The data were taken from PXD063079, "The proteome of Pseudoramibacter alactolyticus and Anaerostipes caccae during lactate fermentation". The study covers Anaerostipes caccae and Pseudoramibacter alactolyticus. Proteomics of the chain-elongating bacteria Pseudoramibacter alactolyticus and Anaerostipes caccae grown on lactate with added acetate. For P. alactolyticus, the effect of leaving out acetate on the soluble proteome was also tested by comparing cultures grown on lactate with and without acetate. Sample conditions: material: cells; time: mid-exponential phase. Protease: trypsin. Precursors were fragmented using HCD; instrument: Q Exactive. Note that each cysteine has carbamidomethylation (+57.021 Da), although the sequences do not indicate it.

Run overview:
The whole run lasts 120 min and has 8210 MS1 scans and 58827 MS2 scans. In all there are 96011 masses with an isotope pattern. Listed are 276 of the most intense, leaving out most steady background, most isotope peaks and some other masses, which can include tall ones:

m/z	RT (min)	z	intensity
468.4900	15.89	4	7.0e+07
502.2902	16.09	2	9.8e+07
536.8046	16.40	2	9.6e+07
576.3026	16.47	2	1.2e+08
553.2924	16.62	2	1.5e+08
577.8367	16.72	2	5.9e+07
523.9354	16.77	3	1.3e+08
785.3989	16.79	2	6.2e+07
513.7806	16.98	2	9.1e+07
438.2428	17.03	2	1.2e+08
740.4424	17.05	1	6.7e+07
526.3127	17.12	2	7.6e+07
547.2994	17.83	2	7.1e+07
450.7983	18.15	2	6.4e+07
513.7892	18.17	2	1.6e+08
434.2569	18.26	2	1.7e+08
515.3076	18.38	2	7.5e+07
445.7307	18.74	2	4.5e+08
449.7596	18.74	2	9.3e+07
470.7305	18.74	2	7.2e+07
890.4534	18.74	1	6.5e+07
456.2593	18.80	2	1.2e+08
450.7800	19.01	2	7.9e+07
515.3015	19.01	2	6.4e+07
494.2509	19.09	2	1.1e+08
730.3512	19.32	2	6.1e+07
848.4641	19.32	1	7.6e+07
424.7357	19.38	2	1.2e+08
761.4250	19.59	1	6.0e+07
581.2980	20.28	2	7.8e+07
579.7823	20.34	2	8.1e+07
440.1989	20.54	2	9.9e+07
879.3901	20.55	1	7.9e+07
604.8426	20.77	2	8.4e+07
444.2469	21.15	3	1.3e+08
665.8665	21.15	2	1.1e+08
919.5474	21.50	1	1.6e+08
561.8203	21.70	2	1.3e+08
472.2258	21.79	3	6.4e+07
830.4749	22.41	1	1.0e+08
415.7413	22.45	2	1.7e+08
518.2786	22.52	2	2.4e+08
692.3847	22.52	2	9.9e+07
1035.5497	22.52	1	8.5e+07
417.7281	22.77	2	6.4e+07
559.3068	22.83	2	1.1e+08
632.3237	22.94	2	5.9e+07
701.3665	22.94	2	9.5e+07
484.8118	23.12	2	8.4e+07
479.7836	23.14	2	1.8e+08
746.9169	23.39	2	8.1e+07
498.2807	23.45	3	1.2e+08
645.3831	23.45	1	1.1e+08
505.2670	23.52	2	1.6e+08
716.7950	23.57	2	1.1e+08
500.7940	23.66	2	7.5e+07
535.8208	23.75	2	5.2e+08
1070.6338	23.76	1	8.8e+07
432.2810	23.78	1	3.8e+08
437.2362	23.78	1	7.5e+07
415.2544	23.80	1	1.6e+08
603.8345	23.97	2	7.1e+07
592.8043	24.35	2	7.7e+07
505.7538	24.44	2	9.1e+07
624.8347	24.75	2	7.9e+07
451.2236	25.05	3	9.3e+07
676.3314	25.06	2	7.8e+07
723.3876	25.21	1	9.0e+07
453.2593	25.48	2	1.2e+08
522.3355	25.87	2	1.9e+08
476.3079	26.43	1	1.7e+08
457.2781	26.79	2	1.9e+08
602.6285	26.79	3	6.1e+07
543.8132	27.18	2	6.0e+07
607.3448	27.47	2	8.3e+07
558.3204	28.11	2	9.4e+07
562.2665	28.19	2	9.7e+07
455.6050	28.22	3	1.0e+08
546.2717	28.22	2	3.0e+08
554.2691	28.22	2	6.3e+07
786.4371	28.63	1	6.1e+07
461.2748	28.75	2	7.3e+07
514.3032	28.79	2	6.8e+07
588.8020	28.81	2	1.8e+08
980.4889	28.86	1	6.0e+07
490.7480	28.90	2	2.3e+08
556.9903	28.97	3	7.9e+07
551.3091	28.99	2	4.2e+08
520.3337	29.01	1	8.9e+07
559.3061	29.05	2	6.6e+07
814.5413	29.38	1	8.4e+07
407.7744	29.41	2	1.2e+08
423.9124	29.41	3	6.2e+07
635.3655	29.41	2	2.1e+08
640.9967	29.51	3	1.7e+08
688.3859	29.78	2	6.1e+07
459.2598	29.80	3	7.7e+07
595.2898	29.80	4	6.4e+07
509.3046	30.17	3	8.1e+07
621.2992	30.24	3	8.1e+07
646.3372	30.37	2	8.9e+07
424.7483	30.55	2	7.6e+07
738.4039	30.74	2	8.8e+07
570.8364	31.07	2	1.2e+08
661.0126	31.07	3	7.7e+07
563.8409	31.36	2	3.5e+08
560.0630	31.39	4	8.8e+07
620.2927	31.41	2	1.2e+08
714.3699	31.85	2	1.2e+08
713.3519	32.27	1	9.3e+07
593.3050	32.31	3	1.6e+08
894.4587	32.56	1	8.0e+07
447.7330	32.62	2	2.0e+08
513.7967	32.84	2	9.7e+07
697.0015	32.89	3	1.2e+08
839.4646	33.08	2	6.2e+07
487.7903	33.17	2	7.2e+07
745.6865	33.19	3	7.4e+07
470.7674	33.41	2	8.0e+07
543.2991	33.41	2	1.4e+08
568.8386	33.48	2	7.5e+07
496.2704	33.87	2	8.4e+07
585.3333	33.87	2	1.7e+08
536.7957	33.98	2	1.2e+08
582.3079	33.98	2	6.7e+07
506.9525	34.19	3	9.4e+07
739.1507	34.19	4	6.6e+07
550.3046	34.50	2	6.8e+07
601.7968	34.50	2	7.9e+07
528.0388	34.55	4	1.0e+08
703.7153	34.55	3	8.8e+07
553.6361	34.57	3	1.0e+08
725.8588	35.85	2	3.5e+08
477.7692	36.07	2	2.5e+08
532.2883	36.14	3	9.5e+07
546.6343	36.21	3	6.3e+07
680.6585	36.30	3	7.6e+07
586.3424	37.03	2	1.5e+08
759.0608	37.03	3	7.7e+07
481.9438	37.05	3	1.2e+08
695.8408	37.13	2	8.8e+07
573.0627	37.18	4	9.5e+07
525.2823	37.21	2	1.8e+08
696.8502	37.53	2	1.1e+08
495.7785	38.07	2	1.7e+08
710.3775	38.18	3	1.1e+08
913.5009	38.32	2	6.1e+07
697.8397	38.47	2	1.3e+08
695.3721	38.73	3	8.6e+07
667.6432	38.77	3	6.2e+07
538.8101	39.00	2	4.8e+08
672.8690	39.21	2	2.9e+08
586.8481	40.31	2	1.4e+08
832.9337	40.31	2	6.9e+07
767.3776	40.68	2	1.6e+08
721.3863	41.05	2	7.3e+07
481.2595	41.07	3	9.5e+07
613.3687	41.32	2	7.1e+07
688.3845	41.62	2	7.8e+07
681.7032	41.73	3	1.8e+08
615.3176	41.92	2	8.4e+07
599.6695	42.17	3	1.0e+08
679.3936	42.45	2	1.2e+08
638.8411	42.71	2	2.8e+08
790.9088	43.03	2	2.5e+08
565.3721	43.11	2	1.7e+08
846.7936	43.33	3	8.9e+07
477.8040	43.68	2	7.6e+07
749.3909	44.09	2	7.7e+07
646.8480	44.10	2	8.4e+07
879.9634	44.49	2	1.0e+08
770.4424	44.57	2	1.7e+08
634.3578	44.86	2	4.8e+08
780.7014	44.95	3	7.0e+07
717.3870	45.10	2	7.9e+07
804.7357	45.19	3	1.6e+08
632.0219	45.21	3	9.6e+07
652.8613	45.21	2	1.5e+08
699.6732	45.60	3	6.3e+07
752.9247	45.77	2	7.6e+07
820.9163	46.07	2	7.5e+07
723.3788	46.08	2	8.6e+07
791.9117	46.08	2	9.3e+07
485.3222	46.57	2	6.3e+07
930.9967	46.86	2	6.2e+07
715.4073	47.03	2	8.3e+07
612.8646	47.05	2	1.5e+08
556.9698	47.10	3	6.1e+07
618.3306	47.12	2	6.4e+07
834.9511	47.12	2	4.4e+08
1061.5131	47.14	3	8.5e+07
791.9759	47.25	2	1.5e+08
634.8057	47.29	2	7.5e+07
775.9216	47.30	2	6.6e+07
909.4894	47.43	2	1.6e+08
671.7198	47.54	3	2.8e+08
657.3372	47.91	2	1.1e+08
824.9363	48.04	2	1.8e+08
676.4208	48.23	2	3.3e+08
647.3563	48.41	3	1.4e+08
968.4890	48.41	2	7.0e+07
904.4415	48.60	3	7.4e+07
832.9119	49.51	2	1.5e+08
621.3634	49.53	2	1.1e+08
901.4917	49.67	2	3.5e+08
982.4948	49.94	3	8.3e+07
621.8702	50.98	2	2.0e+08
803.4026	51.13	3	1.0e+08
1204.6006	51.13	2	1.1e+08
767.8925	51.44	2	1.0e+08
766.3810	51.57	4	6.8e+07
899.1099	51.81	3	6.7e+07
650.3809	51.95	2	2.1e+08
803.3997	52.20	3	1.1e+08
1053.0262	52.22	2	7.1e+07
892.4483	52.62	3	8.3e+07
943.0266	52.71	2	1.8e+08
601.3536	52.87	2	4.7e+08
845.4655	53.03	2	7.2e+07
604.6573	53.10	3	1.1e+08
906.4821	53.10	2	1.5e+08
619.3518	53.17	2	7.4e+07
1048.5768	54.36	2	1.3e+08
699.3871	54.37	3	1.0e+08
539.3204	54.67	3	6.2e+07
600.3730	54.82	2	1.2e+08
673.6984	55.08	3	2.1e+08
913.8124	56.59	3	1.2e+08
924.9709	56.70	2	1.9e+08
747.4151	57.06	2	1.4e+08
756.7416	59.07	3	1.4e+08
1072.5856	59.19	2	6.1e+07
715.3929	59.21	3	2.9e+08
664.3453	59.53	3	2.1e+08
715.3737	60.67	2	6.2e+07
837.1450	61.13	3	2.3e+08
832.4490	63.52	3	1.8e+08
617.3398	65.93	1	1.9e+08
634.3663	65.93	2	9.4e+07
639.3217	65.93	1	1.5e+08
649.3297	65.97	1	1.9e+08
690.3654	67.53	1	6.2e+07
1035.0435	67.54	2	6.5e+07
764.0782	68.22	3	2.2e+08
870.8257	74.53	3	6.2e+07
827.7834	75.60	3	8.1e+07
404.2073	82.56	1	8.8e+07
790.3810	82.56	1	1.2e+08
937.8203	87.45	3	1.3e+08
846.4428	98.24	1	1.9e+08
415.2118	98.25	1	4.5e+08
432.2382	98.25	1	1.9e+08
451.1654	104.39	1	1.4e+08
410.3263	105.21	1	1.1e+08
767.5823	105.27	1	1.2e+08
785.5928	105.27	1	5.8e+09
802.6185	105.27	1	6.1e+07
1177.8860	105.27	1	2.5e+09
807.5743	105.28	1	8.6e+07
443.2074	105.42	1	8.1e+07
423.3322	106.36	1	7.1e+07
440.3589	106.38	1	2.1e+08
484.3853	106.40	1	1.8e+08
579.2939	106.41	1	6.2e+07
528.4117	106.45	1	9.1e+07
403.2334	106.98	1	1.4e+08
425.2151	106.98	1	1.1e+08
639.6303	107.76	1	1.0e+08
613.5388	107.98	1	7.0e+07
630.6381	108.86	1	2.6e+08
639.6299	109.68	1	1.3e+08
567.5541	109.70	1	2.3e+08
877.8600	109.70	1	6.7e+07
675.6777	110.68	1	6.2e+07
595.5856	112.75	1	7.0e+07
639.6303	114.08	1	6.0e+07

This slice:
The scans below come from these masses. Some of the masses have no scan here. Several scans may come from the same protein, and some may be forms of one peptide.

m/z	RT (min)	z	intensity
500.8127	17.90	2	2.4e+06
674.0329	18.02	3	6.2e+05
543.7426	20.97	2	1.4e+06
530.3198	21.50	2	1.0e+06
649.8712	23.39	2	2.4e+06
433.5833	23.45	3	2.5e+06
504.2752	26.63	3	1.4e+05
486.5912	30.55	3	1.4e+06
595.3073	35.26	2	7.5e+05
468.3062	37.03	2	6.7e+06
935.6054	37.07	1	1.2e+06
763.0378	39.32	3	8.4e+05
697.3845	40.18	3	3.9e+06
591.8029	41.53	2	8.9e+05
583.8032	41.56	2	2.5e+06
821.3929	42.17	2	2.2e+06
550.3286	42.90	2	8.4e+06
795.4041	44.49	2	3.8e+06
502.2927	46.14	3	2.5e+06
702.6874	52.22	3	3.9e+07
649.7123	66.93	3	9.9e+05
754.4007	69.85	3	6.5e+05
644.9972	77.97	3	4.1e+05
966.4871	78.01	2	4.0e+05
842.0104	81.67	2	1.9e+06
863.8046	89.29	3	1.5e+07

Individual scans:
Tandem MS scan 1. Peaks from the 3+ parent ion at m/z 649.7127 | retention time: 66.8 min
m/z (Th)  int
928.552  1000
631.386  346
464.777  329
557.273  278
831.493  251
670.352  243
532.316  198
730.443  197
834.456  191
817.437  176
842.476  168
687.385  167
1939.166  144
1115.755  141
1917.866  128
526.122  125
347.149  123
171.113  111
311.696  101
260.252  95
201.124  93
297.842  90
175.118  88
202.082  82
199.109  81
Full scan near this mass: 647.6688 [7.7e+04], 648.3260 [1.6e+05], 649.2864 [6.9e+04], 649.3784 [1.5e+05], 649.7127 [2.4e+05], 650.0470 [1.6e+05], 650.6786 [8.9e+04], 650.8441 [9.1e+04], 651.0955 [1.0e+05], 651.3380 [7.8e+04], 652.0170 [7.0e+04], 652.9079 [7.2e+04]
Peak labels: 532.316 y5; 631.386 y6 +V; 730.443 y7 +V; 831.493 y8 +T; 928.552 y9 +P; 464.777 y9²⁺; 687.385 b6; 834.456 b7 +F; 201.124 y4-NH3²⁺; 557.273 b5-NH3; 670.352 b6-NH3; 817.437 b7-NH3; 171.113 internal GL; 199.109 internal PT; 202.082 internal NS
Likeliest peptide: QFLQGLFLAPTVVNSALK picked at isotope +1
Match confidence: very likely
Alternative assignments: none found
From: Aluminum resistance protein (ANACAC_00320, B0M9U7, Anaerostipes caccae)

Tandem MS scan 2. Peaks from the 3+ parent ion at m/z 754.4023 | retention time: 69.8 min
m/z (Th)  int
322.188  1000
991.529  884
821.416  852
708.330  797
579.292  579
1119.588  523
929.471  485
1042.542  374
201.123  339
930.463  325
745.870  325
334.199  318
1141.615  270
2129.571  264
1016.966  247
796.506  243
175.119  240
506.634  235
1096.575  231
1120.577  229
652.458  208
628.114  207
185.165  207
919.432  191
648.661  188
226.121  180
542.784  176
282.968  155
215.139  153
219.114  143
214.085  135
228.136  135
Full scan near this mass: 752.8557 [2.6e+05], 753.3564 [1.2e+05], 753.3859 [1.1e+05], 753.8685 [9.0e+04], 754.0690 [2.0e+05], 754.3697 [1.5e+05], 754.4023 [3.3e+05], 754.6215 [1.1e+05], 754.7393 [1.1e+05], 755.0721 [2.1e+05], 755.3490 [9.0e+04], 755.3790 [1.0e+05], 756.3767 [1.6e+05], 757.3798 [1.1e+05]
Peak labels: 175.119 y1 +R; 322.188 y2 +F; 219.114 y3²⁺ +D; 579.292 y5 +AA; 708.330 y6 +E; 821.416 y7 +L; 991.529 y9 +GL; 1119.588 y10 +Q; 201.123 b2 +VT; 929.471 b8; 1042.542 b9 +L; 1141.615 b10 +V; 228.136 internal VQ
Likeliest peptide: VTKENELDLVQGLLEAADFR picked at isotope +1
Match confidence: near certain
Alternative assignments: none found
From: Phage XkdN-like protein (ANACAC_00609, B0MAN4, Anaerostipes caccae)

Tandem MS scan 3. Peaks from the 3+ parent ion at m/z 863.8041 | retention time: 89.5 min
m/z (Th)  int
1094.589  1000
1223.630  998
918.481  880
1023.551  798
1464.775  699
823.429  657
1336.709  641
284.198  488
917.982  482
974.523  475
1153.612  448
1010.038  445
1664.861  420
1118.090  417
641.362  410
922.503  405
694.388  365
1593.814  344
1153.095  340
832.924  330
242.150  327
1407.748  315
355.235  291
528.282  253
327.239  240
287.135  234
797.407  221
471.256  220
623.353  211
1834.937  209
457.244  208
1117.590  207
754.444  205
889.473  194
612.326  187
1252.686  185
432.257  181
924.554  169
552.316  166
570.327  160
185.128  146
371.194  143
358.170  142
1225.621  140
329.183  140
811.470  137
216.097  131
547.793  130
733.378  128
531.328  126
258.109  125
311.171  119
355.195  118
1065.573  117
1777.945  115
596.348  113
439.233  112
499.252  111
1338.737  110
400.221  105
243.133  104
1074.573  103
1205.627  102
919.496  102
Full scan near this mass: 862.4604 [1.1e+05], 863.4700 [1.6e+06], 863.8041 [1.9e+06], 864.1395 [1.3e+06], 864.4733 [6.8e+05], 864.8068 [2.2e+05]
Peak labels: -
Likeliest peptide: no confident match

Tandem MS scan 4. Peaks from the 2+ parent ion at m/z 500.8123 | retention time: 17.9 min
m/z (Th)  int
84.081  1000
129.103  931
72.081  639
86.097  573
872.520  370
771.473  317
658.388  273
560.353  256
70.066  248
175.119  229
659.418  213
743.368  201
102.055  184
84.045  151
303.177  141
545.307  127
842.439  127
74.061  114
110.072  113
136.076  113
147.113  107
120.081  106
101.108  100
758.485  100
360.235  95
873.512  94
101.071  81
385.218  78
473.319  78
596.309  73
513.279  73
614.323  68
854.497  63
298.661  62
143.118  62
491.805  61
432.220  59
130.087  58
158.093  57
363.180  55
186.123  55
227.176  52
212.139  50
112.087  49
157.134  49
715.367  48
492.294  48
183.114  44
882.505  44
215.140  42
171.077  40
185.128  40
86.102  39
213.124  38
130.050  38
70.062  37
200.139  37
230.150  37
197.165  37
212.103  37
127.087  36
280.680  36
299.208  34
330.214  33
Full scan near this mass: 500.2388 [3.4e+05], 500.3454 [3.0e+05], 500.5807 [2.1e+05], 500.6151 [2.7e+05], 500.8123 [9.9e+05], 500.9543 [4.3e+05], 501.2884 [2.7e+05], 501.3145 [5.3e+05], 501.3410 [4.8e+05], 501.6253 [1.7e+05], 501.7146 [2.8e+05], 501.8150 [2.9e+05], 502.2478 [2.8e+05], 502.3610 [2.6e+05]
Peak labels: 175.119 y1 +R; 303.177 y2 +Q; 432.220 y3 +E; 545.307 y4 +I; 658.388 y5 +L; 771.473 y6 +I; 872.520 y7 +T; 230.150 b2 +KT; 158.093 y1-NH3; 212.139 b2-H2O; 213.124 b2-NH3; 101.108 a1; 491.805 prec-H2O²⁺; 492.294 prec-NH3²⁺; 74.061 immonium T; 84.045 immonium E-H2O; 84.081 immonium K-NH3; 86.097 immonium L/I; 101.071 immonium Q; 102.055 immonium E; 112.087 immonium R-NH3
Likeliest peptide: KTILIEQR
Match confidence: near certain
Alternative assignments: none found
From: HTH-type transcriptional regulator AdhR (adhR, B0MEE1, Anaerostipes caccae)
Another precursor seems to contribute: RVEQTEVVSIGKR/3 at m/z 500.96, with 360.235 y3; 385.218 b3; 473.319 y4; 513.279 b4; 560.353 y5; 614.323 b5; 659.418 y6; 743.368 b6; 758.485 y7; 842.439 b7

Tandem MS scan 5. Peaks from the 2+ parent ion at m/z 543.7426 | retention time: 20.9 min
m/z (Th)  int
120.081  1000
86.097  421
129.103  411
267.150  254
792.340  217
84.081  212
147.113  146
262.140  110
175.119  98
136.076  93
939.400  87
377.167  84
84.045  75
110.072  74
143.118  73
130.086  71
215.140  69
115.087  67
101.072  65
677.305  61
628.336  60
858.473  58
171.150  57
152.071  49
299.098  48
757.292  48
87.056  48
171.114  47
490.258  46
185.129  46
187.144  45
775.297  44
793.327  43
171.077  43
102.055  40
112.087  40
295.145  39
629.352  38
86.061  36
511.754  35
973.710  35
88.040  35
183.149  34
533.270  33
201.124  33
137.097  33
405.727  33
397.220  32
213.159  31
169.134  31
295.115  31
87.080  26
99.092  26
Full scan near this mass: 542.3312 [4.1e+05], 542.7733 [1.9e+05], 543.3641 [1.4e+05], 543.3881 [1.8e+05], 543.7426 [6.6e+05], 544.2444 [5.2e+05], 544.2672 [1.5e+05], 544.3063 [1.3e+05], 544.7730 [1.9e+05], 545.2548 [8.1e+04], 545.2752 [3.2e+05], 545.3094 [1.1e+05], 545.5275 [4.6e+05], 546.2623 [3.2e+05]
Peak labels: 147.113 y1 +K; 262.140 y2 +D; 377.167 y3 +D; 677.305 y6 +NSV; 792.340 y7 +D; 939.400 y8 +F; 295.145 b2 +FF; 129.103 y1-H2O; 130.086 y1-NH3; 267.150 a2; 84.081 immonium K-NH3; 87.056 immonium N; 88.040 immonium D; 120.081 immonium F
Likeliest peptide: FFDNSVDDK
Match confidence: near certain
Alternative assignments: none found
From: Ion-translocating oxidoreductase complex subunit E (rnfE, B0MDM8, Anaerostipes caccae)

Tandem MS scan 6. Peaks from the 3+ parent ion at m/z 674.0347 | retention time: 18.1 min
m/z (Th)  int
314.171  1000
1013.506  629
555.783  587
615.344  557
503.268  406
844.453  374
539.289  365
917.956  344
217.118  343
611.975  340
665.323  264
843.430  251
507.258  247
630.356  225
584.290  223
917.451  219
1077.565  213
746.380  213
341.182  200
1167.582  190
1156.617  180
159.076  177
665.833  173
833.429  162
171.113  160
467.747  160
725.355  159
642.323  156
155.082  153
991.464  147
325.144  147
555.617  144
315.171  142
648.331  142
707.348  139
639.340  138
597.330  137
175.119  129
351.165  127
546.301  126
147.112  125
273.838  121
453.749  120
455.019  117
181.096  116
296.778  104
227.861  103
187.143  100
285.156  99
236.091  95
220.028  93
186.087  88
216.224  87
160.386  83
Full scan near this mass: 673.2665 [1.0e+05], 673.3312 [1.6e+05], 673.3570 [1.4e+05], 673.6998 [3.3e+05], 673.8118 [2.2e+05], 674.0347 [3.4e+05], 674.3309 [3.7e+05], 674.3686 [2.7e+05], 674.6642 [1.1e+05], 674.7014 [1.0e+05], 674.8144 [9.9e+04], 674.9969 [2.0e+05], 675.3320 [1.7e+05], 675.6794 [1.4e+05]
Peak labels: 147.112 y1 +K; 615.344 y5; 844.453 y7 +TQ; 1156.617 y11; 314.171 b5²⁺; 467.747 b8²⁺ +HVA; 503.268 b9²⁺ +A; 597.330 y5-H2O; 746.380 b6-H2O; 917.451 b8-NH3; 187.143 a2; 341.182 internal PDK
Likeliest peptide: LTQFHHVAAAVTQPDKQK picked at isotope +1
Match confidence: likely
Alternative assignments: none found
From: Methionyl-tRNA formyltransferase (fmt, B0MGA1, Anaerostipes caccae), if the peptide is right

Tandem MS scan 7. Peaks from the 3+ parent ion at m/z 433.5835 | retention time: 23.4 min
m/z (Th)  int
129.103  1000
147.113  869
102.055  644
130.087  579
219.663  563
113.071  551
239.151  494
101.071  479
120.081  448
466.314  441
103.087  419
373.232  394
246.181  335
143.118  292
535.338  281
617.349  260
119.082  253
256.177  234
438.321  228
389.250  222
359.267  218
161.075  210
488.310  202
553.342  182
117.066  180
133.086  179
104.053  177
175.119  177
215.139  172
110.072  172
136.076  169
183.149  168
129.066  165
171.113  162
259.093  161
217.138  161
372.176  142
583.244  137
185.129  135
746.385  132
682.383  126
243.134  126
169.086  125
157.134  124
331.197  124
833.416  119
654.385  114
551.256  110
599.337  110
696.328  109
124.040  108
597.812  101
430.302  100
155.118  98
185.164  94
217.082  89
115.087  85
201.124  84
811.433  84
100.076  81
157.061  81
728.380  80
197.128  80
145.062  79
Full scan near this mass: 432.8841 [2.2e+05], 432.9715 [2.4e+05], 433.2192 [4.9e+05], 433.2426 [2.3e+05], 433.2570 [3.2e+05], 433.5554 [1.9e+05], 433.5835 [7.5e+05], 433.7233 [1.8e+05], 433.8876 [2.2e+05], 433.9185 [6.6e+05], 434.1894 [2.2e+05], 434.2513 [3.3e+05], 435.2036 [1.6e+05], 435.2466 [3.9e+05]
Peak labels: 147.113 y1 +K; 246.181 y2 +V; 359.267 y3 +L; 488.310 y4 +E; 617.349 y5 +E; 746.385 y6 +E; 833.416 y7 +S; 256.177 b2 +VR; 466.314 b4 +PL; 553.342 b5 +S; 682.383 b6 +E; 811.433 b7 +E; 129.103 y1-H2O; 130.087 y1-NH3; 599.337 y5-H2O; 728.380 y6-H2O; 239.151 b2-NH3; 120.081 b2-NH3²⁺; 535.338 b5-H2O; 438.321 a4; 372.176 internal EEL; 102.055 immonium E
Likeliest peptide: VRPLSEEELVK
Match confidence: near certain
Alternative assignments: none found
From: Phage XkdN-like protein (ANACAC_00609, B0MAN4, Anaerostipes caccae)

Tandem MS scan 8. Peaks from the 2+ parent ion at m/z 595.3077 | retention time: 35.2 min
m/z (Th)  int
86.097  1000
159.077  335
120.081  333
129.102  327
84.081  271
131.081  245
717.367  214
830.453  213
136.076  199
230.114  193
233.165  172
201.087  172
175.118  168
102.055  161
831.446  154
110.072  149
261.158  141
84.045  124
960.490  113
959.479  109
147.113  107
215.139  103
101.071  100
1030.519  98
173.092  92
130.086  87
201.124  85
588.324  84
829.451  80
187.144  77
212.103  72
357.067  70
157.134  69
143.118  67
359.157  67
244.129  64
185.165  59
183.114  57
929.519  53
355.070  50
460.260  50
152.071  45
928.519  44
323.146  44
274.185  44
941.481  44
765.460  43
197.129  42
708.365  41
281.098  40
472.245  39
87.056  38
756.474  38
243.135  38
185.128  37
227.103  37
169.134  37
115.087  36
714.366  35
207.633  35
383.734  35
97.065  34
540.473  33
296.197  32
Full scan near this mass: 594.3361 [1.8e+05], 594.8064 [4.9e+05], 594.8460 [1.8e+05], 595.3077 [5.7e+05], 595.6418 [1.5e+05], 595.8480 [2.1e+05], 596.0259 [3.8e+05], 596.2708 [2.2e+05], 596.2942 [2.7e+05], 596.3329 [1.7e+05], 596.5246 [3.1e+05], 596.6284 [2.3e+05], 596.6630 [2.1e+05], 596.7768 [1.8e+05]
Peak labels: 175.118 y1 +R; 274.185 y2 +V; 460.260 y3 +W; 588.324 y4 +Q; 717.367 y5 +E; 830.453 y6 +I; 959.479 y7 +E; 1030.519 y8 +A; 159.077 b2 +SA; 230.114 b3 +A; 359.157 b4 +E; 472.245 b5 +I; 941.481 y7-H2O; 212.103 b3-H2O; 131.081 a2; 173.092 internal AE-CO; 201.087 internal AE; 215.139 internal EI-CO; 243.135 internal EI; 84.045 immonium E-H2O; 86.097 immonium L/I; 101.071 immonium Q; 102.055 immonium E; 960.490 y7+i
Likeliest peptide: SAAEIEQWVR picked at isotope +1
Match confidence: near certain
Alternative assignments: none found
From: Methionyl-tRNA formyltransferase (fmt, B0MGA1, Anaerostipes caccae)

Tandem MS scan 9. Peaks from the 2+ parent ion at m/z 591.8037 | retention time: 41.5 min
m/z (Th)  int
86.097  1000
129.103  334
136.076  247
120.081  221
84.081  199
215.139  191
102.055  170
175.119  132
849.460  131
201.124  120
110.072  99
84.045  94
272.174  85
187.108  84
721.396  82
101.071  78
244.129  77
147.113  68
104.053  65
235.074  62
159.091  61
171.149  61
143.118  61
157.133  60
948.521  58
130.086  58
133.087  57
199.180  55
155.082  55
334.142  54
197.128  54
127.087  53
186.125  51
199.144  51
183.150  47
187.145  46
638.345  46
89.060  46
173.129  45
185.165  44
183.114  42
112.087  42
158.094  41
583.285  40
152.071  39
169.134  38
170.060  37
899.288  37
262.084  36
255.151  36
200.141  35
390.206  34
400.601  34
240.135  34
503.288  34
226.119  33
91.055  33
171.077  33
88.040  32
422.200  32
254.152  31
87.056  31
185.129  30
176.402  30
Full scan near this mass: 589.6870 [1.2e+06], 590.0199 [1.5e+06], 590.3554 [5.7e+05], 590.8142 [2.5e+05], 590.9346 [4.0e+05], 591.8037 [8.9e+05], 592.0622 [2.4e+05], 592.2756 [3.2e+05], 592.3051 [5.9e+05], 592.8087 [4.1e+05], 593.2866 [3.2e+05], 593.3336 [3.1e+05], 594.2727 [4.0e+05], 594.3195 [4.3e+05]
Peak labels: 175.119 y1 +R; 390.206 y4 +AGS; 503.288 y5 +L; 721.396 y7 +AF; 849.460 y8 +Q; 948.521 y9 +V; 235.074 b2 +M[Oxidation]S; 334.142 b3 +V; 158.094 y1-NH3; 171.077 b2-CH4SO; 583.285 prec-NH3²⁺; 84.045 immonium Q-NH3; 86.097 immonium L/I; 101.071 immonium Q; 104.053 immonium M; 112.087 immonium R-NH3; 120.081 immonium F
Likeliest peptide: M[Oxidation]SVQAFLAGSR
Match confidence: near certain
Alternative assignments: none found
From: Methionyl-tRNA formyltransferase (fmt, B0MGA1, Anaerostipes caccae)

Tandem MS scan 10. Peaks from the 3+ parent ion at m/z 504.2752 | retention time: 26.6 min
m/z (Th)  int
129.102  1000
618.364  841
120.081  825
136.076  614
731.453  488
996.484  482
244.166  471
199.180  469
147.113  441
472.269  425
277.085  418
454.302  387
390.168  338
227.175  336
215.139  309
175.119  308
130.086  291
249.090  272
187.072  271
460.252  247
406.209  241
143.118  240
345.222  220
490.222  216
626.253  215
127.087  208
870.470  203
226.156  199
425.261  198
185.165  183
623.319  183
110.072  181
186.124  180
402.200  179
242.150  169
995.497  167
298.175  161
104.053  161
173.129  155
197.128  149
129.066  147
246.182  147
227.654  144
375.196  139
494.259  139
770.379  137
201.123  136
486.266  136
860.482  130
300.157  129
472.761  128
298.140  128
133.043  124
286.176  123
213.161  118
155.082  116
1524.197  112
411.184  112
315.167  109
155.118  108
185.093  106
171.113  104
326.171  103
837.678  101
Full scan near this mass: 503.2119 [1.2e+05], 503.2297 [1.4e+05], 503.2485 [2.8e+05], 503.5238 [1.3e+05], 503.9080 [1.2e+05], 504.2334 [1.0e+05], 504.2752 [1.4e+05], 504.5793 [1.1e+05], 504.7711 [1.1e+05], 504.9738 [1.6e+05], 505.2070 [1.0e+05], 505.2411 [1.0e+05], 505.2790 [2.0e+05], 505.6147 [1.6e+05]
Peak labels: -
Likeliest peptide: unknown

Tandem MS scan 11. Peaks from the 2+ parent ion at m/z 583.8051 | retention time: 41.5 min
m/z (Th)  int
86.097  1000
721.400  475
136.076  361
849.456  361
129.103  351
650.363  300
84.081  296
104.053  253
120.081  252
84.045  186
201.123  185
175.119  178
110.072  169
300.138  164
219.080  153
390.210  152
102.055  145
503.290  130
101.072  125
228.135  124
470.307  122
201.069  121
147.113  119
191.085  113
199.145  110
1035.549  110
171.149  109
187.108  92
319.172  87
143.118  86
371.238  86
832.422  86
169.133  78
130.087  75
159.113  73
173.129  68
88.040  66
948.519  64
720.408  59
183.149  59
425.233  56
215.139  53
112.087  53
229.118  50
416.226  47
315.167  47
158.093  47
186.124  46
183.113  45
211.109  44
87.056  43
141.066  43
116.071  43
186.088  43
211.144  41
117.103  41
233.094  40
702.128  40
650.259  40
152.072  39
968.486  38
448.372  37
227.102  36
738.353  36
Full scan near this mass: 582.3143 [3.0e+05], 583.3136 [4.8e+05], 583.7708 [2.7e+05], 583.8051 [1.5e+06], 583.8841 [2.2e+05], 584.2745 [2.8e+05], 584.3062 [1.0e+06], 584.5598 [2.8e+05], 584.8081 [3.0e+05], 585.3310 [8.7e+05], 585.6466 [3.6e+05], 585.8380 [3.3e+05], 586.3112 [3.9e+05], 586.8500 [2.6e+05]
Compared with scan 9, the neutral mass is about 16.00 Da lighter. The peaks in common include that scan's y1, y4, y5, y7, y8 and y9. Shifted by that mass: that scan's b2 to 219.080.
Peak labels: 175.119 y1 +R; 319.172 y3 +GS; 390.210 y4 +A; 503.290 y5 +L; 650.363 y6 +F; 721.400 y7 +A; 849.456 y8 +Q; 425.233 y8²⁺; 948.519 y9 +V; 1035.549 y10 +S; 219.080 b2 +MS; 158.093 y1-NH3; 416.226 y8-H2O²⁺; 201.069 b2-H2O; 300.138 b3-H2O; 191.085 a2; 159.113 internal SV-CO; 187.108 internal SV; 228.135 internal VQ; 315.167 internal SVQ; 84.045 immonium Q-NH3; 86.097 immonium L/I; 101.072 immonium Q; 104.053 immonium M; 112.087 immonium R-NH3; 120.081 immonium F
Likeliest peptide: MSVQAFLAGSR
Match confidence: near certain
Alternative assignments: none found
From: Methionyl-tRNA formyltransferase (fmt, B0MGA1, Anaerostipes caccae)

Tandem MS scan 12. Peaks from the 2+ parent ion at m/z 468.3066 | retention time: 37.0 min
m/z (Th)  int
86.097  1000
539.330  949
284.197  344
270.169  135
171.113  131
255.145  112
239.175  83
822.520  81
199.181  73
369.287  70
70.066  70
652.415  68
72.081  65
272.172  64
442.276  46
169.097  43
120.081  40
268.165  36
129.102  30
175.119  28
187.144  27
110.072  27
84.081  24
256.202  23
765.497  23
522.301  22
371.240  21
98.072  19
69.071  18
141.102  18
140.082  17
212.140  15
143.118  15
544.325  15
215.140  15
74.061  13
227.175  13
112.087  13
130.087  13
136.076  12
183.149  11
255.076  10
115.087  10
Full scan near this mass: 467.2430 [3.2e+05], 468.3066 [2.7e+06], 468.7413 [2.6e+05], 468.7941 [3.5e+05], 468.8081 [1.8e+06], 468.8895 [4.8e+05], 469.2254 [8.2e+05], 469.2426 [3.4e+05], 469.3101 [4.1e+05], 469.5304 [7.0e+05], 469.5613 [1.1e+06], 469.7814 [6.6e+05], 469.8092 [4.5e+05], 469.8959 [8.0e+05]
Peak labels: 175.119 y1 +R; 272.172 y2 +P; 371.240 y3 +V; 442.276 y4 +A; 539.330 y5 +P; 270.169 y5²⁺; 652.415 y6 +I; 765.497 y7 +L; 822.520 y8 +G; 171.113 b2 +IG; 284.197 b3 +L; 255.145 y2-NH3; 522.301 y5-NH3; 143.118 a2; 256.202 a3; 141.102 internal PA-CO; 169.097 internal PA; 199.181 internal LI-CO; 227.175 internal LI; 268.165 internal PAV; 70.066 immonium P; 72.081 immonium V; 86.097 immonium L/I; 112.087 immonium R-NH3
Likeliest peptide: IGLIPAVPR
Match confidence: near certain
Alternative assignments: none found
From: HTH-type transcriptional regulator AdhR (adhR, B0MEE1, Anaerostipes caccae)

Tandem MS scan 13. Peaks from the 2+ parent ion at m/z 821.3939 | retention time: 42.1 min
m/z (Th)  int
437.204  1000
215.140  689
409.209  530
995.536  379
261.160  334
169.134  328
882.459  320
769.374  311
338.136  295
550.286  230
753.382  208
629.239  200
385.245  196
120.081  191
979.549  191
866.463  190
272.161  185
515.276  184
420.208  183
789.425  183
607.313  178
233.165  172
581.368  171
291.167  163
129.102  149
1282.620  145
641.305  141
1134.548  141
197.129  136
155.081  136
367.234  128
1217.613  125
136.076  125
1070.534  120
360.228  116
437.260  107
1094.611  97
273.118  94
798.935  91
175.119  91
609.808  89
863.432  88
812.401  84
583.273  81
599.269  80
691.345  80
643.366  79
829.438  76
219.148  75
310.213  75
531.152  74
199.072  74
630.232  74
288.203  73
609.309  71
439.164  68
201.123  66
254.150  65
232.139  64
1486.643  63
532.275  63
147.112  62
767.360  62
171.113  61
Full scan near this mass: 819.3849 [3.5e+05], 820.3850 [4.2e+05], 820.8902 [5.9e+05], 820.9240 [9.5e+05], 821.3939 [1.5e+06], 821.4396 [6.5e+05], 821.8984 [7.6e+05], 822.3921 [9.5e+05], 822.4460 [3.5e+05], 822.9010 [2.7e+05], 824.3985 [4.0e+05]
Peak labels: -
Likeliest peptide: no confident match

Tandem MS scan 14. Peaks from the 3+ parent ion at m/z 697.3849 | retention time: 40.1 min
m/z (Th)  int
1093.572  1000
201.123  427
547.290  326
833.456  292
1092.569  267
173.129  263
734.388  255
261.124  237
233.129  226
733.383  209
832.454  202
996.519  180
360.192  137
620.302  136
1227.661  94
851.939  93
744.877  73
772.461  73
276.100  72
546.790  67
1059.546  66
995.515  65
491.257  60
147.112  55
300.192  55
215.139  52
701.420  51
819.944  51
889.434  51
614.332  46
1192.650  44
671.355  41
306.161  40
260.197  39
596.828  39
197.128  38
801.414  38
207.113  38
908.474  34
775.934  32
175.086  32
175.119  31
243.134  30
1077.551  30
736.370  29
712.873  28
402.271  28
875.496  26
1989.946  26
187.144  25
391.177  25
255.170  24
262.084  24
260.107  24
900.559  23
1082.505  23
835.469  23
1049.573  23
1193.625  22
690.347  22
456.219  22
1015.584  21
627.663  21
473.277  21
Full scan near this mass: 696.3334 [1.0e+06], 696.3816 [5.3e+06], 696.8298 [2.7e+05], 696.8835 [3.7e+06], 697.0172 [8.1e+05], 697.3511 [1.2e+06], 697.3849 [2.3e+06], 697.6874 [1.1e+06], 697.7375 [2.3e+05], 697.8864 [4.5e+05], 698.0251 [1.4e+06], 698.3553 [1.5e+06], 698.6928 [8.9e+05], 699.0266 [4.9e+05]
Peak labels: -
Likeliest peptide: no peptide assigned
A peptide near this m/z would explain some peaks: SLVPYVIEQTSR/2 at m/z 696.38, with 175.119 y1; 201.123 b2; 300.192 b3; 491.257 y4; 620.302 y5; 733.383 y6; 772.461 b7; 832.454 y7; 995.515 y8; 1092.569 y9

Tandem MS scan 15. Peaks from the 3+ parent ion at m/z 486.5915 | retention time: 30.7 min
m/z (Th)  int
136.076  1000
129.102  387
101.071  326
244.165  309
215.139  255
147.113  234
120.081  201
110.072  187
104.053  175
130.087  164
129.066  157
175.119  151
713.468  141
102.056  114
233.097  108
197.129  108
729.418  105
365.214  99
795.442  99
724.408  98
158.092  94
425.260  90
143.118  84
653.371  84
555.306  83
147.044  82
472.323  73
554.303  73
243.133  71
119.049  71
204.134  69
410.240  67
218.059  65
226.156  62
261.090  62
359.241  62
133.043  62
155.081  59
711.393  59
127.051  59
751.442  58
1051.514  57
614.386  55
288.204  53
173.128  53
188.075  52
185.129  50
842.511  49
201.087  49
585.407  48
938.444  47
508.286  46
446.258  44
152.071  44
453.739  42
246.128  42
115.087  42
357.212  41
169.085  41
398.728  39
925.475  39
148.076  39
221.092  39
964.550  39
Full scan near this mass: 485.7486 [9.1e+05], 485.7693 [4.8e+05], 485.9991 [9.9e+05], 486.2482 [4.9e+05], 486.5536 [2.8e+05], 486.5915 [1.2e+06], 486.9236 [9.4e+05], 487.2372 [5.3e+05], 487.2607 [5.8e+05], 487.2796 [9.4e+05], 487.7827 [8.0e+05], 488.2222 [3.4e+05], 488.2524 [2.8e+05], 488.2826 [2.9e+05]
Peak labels: 147.113 y1 +K; 244.165 y2 +P; 614.386 y6; 751.442 y7 +H; 964.550 y9 +NV; 221.092 b2 +YG; 129.102 y1-H2O; 130.087 y1-NH3; 226.156 y2-H2O; 110.072 immonium H; 133.043 immonium C(cam); 136.076 immonium Y
Likeliest peptide: YGCINVHGSLLPK
Match confidence: near certain
Alternative assignments: none found
From: Methionyl-tRNA formyltransferase (fmt, B0MGA1, Anaerostipes caccae)

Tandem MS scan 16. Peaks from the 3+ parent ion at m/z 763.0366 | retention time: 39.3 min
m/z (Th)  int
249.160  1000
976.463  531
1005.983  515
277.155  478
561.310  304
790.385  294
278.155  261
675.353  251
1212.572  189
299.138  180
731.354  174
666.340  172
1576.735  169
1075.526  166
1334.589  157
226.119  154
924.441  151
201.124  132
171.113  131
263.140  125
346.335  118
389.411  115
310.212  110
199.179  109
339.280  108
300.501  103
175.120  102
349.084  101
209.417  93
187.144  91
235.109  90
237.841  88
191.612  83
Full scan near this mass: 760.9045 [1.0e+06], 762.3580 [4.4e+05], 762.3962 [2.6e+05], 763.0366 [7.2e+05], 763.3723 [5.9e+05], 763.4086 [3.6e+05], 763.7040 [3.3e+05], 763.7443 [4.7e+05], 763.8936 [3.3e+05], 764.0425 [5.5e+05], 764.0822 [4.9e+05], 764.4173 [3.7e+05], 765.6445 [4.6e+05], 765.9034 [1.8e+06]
Peak labels: 278.155 y2 +MK; 561.310 y5 +PSV; 675.353 y6 +N; 790.385 y7 +D; 976.463 y8 +W; 1075.526 y9 +V; 731.354 y12²⁺ +KEE; 1576.735 y13 +D; 924.441 y16²⁺ +ATV; 1005.983 y17²⁺ +Y; 277.155 b2 +IY; 1212.572 b10; 249.160 a2; 201.124 internal TV; 235.109 internal YA; 299.138 internal NPS
Likeliest peptide: IYYATVDKEEVWDNPSVMK
Match confidence: near certain
Alternative assignments: none found
From: Phage XkdN-like protein (ANACAC_00609, B0MAN4, Anaerostipes caccae)

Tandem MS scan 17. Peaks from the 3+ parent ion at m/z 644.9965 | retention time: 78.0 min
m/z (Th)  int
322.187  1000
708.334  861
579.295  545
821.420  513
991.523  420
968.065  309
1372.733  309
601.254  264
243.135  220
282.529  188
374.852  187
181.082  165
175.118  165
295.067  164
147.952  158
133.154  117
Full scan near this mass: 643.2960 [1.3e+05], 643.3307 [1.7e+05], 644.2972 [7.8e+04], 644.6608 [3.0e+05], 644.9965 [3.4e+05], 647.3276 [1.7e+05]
Peak labels: 175.118 y1 +R; 322.187 y2 +F; 579.295 y5 +AAD; 708.334 y6 +E; 821.420 y7 +L; 991.523 y9 +GL; 601.254 b5; 243.135 internal EL
Likeliest peptide: ENELDLVQGLLEAADFR picked at isotope +1
Match confidence: very likely
Alternative assignments: none found
From: Phage XkdN-like protein (ANACAC_00609, B0MAN4, Anaerostipes caccae)

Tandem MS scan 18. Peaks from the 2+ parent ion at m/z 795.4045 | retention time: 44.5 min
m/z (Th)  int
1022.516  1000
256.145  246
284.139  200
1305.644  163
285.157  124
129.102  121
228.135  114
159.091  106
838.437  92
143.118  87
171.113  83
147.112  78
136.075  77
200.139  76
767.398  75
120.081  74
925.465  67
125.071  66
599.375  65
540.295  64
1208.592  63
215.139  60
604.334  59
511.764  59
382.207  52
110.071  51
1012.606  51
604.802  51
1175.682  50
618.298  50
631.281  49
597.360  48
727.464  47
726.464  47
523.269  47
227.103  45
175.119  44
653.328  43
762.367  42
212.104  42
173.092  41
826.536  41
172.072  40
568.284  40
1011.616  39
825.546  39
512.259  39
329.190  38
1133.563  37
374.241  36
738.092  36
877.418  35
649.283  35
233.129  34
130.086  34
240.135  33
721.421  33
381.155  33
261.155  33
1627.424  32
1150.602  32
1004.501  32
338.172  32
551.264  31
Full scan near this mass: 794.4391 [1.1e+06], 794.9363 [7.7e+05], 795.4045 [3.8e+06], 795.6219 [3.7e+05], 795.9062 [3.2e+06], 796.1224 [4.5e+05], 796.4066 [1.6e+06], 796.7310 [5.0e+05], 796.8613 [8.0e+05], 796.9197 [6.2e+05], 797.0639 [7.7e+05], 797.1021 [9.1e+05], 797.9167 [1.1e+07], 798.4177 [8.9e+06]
Peak labels: 147.112 y1 +K; 261.155 y3 +GG; 374.241 y4 +L; 604.334 y6 +TE; 767.398 y7 +Y; 838.437 y8 +A; 925.465 y9 +S; 1022.516 y10 +P; 511.764 y10²⁺; 1208.592 y11 +W; 604.802 y11²⁺; 1305.644 y12 +P; 653.328 y12²⁺; 171.113 b2 +GL; 285.157 b3 +N; 382.207 b4 +P; 568.284 b5 +W; 129.102 y1-H2O; 130.086 y1-NH3; 1004.501 y10-H2O; 551.264 b5-NH3; 143.118 a2; 540.295 a5; 200.139 internal LN-CO; 212.104 internal NP; 228.135 internal LN; 256.145 internal PW-CO; 284.139 internal PW; 649.283 internal PSAYTE; 136.075 immonium Y; 159.091 immonium W
Likeliest peptide: GLNPWPSAYTELGGK
Match confidence: near certain
Alternative assignments: none found
From: Methionyl-tRNA formyltransferase (fmt, B0MGA1, Anaerostipes caccae)

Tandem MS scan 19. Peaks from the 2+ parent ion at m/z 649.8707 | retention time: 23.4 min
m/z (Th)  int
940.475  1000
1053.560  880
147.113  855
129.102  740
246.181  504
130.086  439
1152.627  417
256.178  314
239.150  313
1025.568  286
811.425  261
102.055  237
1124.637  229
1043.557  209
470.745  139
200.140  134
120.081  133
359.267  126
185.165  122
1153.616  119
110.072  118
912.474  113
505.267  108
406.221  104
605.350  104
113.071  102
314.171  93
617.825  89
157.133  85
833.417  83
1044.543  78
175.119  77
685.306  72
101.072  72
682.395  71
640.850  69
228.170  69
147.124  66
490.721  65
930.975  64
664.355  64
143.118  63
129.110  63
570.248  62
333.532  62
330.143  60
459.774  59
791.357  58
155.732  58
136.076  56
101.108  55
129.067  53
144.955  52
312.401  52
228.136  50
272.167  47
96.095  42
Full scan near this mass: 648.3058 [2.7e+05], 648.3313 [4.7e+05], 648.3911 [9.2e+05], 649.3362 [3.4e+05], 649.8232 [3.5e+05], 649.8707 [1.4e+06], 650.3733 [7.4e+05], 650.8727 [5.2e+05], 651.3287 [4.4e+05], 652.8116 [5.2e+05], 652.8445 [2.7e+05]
Same neutral mass as scan 7, in a different charge state and at about the same time. Recurring here: that scan's b2, b6, b7, y1, y2, y3 and y7.
Peak labels: 147.113 y1 +K; 246.181 y2 +V; 359.267 y3 +L; 833.417 y7; 1043.557 y9 +PL; 256.178 b2 +VR; 682.395 b6; 811.425 b7 +E; 406.221 b7²⁺; 940.475 b8 +E; 470.745 b8²⁺; 1053.560 b9 +L; 1152.627 b10 +V; 129.102 y1-H2O; 130.086 y1-NH3; 228.170 y2-H2O; 1025.568 y9-H2O; 239.150 b2-NH3; 912.474 a8; 1124.637 a10; 685.306 internal PLSEEE; 101.108 immonium K; 102.055 immonium E
Likeliest peptide: VRPLSEEELVK
Match confidence: near certain
Alternative assignments: none found
From: Phage XkdN-like protein (ANACAC_00609, B0MAN4, Anaerostipes caccae)

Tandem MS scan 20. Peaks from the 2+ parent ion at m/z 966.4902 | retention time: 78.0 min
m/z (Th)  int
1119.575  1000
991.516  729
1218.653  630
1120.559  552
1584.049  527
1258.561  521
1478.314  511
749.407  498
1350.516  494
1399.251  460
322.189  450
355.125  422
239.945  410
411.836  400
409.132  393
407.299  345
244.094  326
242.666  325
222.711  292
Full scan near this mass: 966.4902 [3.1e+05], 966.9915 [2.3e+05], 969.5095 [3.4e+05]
Peak labels: 322.189 y2 +FR; 991.516 y9; 1119.575 y10 +Q; 1218.653 y11 +V; 244.094 b2 +EN; 355.125 b3-H2O
Likeliest peptide: ENELDLVQGLLEAADFR
Match confidence: very likely
Alternative assignments: none found
From: Phage XkdN-like protein (ANACAC_00609, B0MAN4, Anaerostipes caccae)

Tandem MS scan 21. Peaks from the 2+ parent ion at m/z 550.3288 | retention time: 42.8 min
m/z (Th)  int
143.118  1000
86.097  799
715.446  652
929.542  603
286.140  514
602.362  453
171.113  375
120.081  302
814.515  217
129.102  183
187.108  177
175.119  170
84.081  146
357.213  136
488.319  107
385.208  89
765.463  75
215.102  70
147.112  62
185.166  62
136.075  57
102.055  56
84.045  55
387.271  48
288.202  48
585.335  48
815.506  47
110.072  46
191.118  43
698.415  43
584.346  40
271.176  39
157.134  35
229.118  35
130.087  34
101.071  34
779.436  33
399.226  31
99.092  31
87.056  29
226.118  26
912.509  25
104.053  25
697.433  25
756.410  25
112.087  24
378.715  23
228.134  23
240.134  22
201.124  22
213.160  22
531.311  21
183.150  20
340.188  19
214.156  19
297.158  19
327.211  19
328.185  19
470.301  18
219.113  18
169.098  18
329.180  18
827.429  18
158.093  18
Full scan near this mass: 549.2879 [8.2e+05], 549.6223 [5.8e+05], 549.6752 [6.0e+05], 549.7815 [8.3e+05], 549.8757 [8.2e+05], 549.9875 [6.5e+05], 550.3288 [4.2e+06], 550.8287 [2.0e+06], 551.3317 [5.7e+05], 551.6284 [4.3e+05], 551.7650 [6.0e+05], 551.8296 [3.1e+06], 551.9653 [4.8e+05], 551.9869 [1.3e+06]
Peak labels: 175.119 y1 +R; 288.202 y2 +L; 387.271 y3 +V; 488.319 y4 +T; 602.362 y5 +N; 715.446 y6 +I; 814.515 y7 +V; 929.542 y8 +D; 171.113 b2 +GI; 286.140 b3 +D; 385.208 b4 +V; 158.093 y1-NH3; 271.176 y2-NH3; 584.346 y5-H2O; 585.335 y5-NH3; 697.433 y6-H2O; 698.415 y6-NH3; 912.509 y8-NH3; 143.118 a2; 357.213 a4; 185.166 internal VI-CO; 187.108 internal DV-CO; 201.124 internal TV; 213.160 internal VI; 215.102 internal DV; 228.134 internal IN; 229.118 internal ID; 328.185 internal IDV; 329.180 internal INT; 86.097 immonium L/I; 87.056 immonium N; 112.087 immonium R-NH3
Likeliest peptide: GIDVINTVLR
Match confidence: near certain
Alternative assignments: none found
From: Phage XkdN-like protein (ANACAC_00609, B0MAN4, Anaerostipes caccae)

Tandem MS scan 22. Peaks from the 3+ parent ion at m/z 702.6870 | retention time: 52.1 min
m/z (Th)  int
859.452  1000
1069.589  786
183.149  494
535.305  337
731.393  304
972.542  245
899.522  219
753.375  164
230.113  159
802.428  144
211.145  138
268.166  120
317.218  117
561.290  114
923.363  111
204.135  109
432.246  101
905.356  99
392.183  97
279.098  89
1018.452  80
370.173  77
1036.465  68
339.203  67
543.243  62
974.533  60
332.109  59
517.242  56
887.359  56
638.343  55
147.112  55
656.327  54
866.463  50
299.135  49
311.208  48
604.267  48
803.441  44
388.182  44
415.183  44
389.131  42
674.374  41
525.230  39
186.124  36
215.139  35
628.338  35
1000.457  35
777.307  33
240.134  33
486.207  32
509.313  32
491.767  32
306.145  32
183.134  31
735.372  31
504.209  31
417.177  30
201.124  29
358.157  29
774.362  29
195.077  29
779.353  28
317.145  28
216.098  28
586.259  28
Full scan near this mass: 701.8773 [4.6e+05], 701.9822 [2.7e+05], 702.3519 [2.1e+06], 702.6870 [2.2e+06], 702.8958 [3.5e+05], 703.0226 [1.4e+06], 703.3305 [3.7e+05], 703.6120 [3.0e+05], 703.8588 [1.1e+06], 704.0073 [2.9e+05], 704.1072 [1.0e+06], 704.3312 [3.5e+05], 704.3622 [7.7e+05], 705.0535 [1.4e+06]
Peak labels: -
Likeliest peptide: none found

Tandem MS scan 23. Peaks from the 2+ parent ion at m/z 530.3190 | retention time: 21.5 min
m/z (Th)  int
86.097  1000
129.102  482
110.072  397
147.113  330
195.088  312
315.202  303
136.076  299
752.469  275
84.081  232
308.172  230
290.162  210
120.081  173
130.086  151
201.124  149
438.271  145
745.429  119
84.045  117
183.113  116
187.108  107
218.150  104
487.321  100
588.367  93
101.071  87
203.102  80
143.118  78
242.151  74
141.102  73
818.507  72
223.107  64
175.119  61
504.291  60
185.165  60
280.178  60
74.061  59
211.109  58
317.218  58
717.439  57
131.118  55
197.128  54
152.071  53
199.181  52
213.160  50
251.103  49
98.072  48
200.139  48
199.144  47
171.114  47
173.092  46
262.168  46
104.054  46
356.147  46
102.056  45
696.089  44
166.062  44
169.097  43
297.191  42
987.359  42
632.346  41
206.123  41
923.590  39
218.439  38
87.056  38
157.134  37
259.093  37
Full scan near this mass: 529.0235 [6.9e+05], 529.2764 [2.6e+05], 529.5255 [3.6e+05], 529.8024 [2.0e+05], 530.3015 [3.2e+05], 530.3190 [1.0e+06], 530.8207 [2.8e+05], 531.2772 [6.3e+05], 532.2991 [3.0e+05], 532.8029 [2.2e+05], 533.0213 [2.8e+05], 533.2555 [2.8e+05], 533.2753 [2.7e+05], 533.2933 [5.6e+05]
Peak labels: 147.113 y1 +K; 218.150 y2 +A; 315.202 y3 +P; 752.469 y7; 195.088 b2 +HG; 308.172 b3 +I; 504.291 b5 +PV; 745.429 b7 +LQ; 129.102 y1-H2O; 130.086 y1-NH3; 200.139 y2-H2O; 201.124 y2-NH3; 297.191 y3-H2O; 290.162 b3-H2O; 280.178 a3; 717.439 a7; 141.102 internal PA-CO; 143.118 internal GI-CO; 169.097 internal PA; 171.114 internal GI; 185.165 internal VL-CO; 197.128 internal PV; 213.160 internal VL; 242.151 internal LQ; 438.271 internal PVLQ; 84.045 immonium Q-NH3; 84.081 immonium K-NH3; 86.097 immonium L/I; 101.071 immonium Q; 110.072 immonium H
Likeliest peptide: HGIPVLQPAK
Match confidence: near certain
Alternative assignments: none found
From: Methionyl-tRNA formyltransferase (fmt, B0MGA1, Anaerostipes caccae)

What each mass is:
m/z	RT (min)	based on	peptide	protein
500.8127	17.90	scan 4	KTILIEQR	adhR
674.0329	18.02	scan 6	LTQFHHVAAAVTQPDKQK picked at isotope +1 (uncertain)	fmt, if the peptide is right
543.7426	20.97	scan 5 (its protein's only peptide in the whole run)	FFDNSVDDK	rnfE (rests on one peptide)
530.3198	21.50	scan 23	HGIPVLQPAK	fmt
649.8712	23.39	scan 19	VRPLSEEELVK	Phage XkdN-like protein (B0MAN4)
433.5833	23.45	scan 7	VRPLSEEELVK	Phage XkdN-like protein (B0MAN4)
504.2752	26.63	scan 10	not assigned	-
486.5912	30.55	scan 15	YGCINVHGSLLPK	fmt
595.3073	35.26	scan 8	SAAEIEQWVR picked at isotope +1	fmt
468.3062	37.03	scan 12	IGLIPAVPR	adhR
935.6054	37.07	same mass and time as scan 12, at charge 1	IGLIPAVPR	adhR
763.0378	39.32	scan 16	IYYATVDKEEVWDNPSVMK	Phage XkdN-like protein (B0MAN4)
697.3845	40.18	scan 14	not assigned	-
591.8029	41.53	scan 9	M[Oxidation]SVQAFLAGSR	fmt
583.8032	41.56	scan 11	MSVQAFLAGSR	fmt
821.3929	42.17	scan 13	not assigned	-
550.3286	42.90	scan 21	GIDVINTVLR	Phage XkdN-like protein (B0MAN4)
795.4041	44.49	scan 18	GLNPWPSAYTELGGK	fmt
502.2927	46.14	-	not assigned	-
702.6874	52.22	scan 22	not assigned	-
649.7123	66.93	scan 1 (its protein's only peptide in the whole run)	QFLQGLFLAPTVVNSALK picked at isotope +1	Aluminum resistance protein (B0M9U7) (rests on one peptide)
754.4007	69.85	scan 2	VTKENELDLVQGLLEAADFR picked at isotope +1	Phage XkdN-like protein (B0MAN4)
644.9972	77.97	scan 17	ENELDLVQGLLEAADFR picked at isotope +1	Phage XkdN-like protein (B0MAN4)
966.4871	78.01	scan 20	ENELDLVQGLLEAADFR	Phage XkdN-like protein (B0MAN4)
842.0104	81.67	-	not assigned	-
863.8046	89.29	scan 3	not assigned	-

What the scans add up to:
- Scans 2, 7, 16, 17, 19, 20 and 21: 5 peptides of Phage XkdN-like protein (ANACAC_00609, B0MAN4, Anaerostipes caccae). These scans cover residues 13-32, 55-65, 99-117 and 129-138 of its 168 residues.
- Scans 4 and 12: 2 peptides of HTH-type transcriptional regulator AdhR (adhR, B0MEE1, Anaerostipes caccae). These scans cover residues 28-36 and 86-93 of its 135 residues.
- Scans 8, 9, 11, 15, 18 and 23: 5 peptides of Methionyl-tRNA formyltransferase (fmt, B0MGA1, Anaerostipes caccae). These scans cover residues 65-74, 111-123, 226-250 and 301-311 of its 320 residues. Scan 6 may belong here too.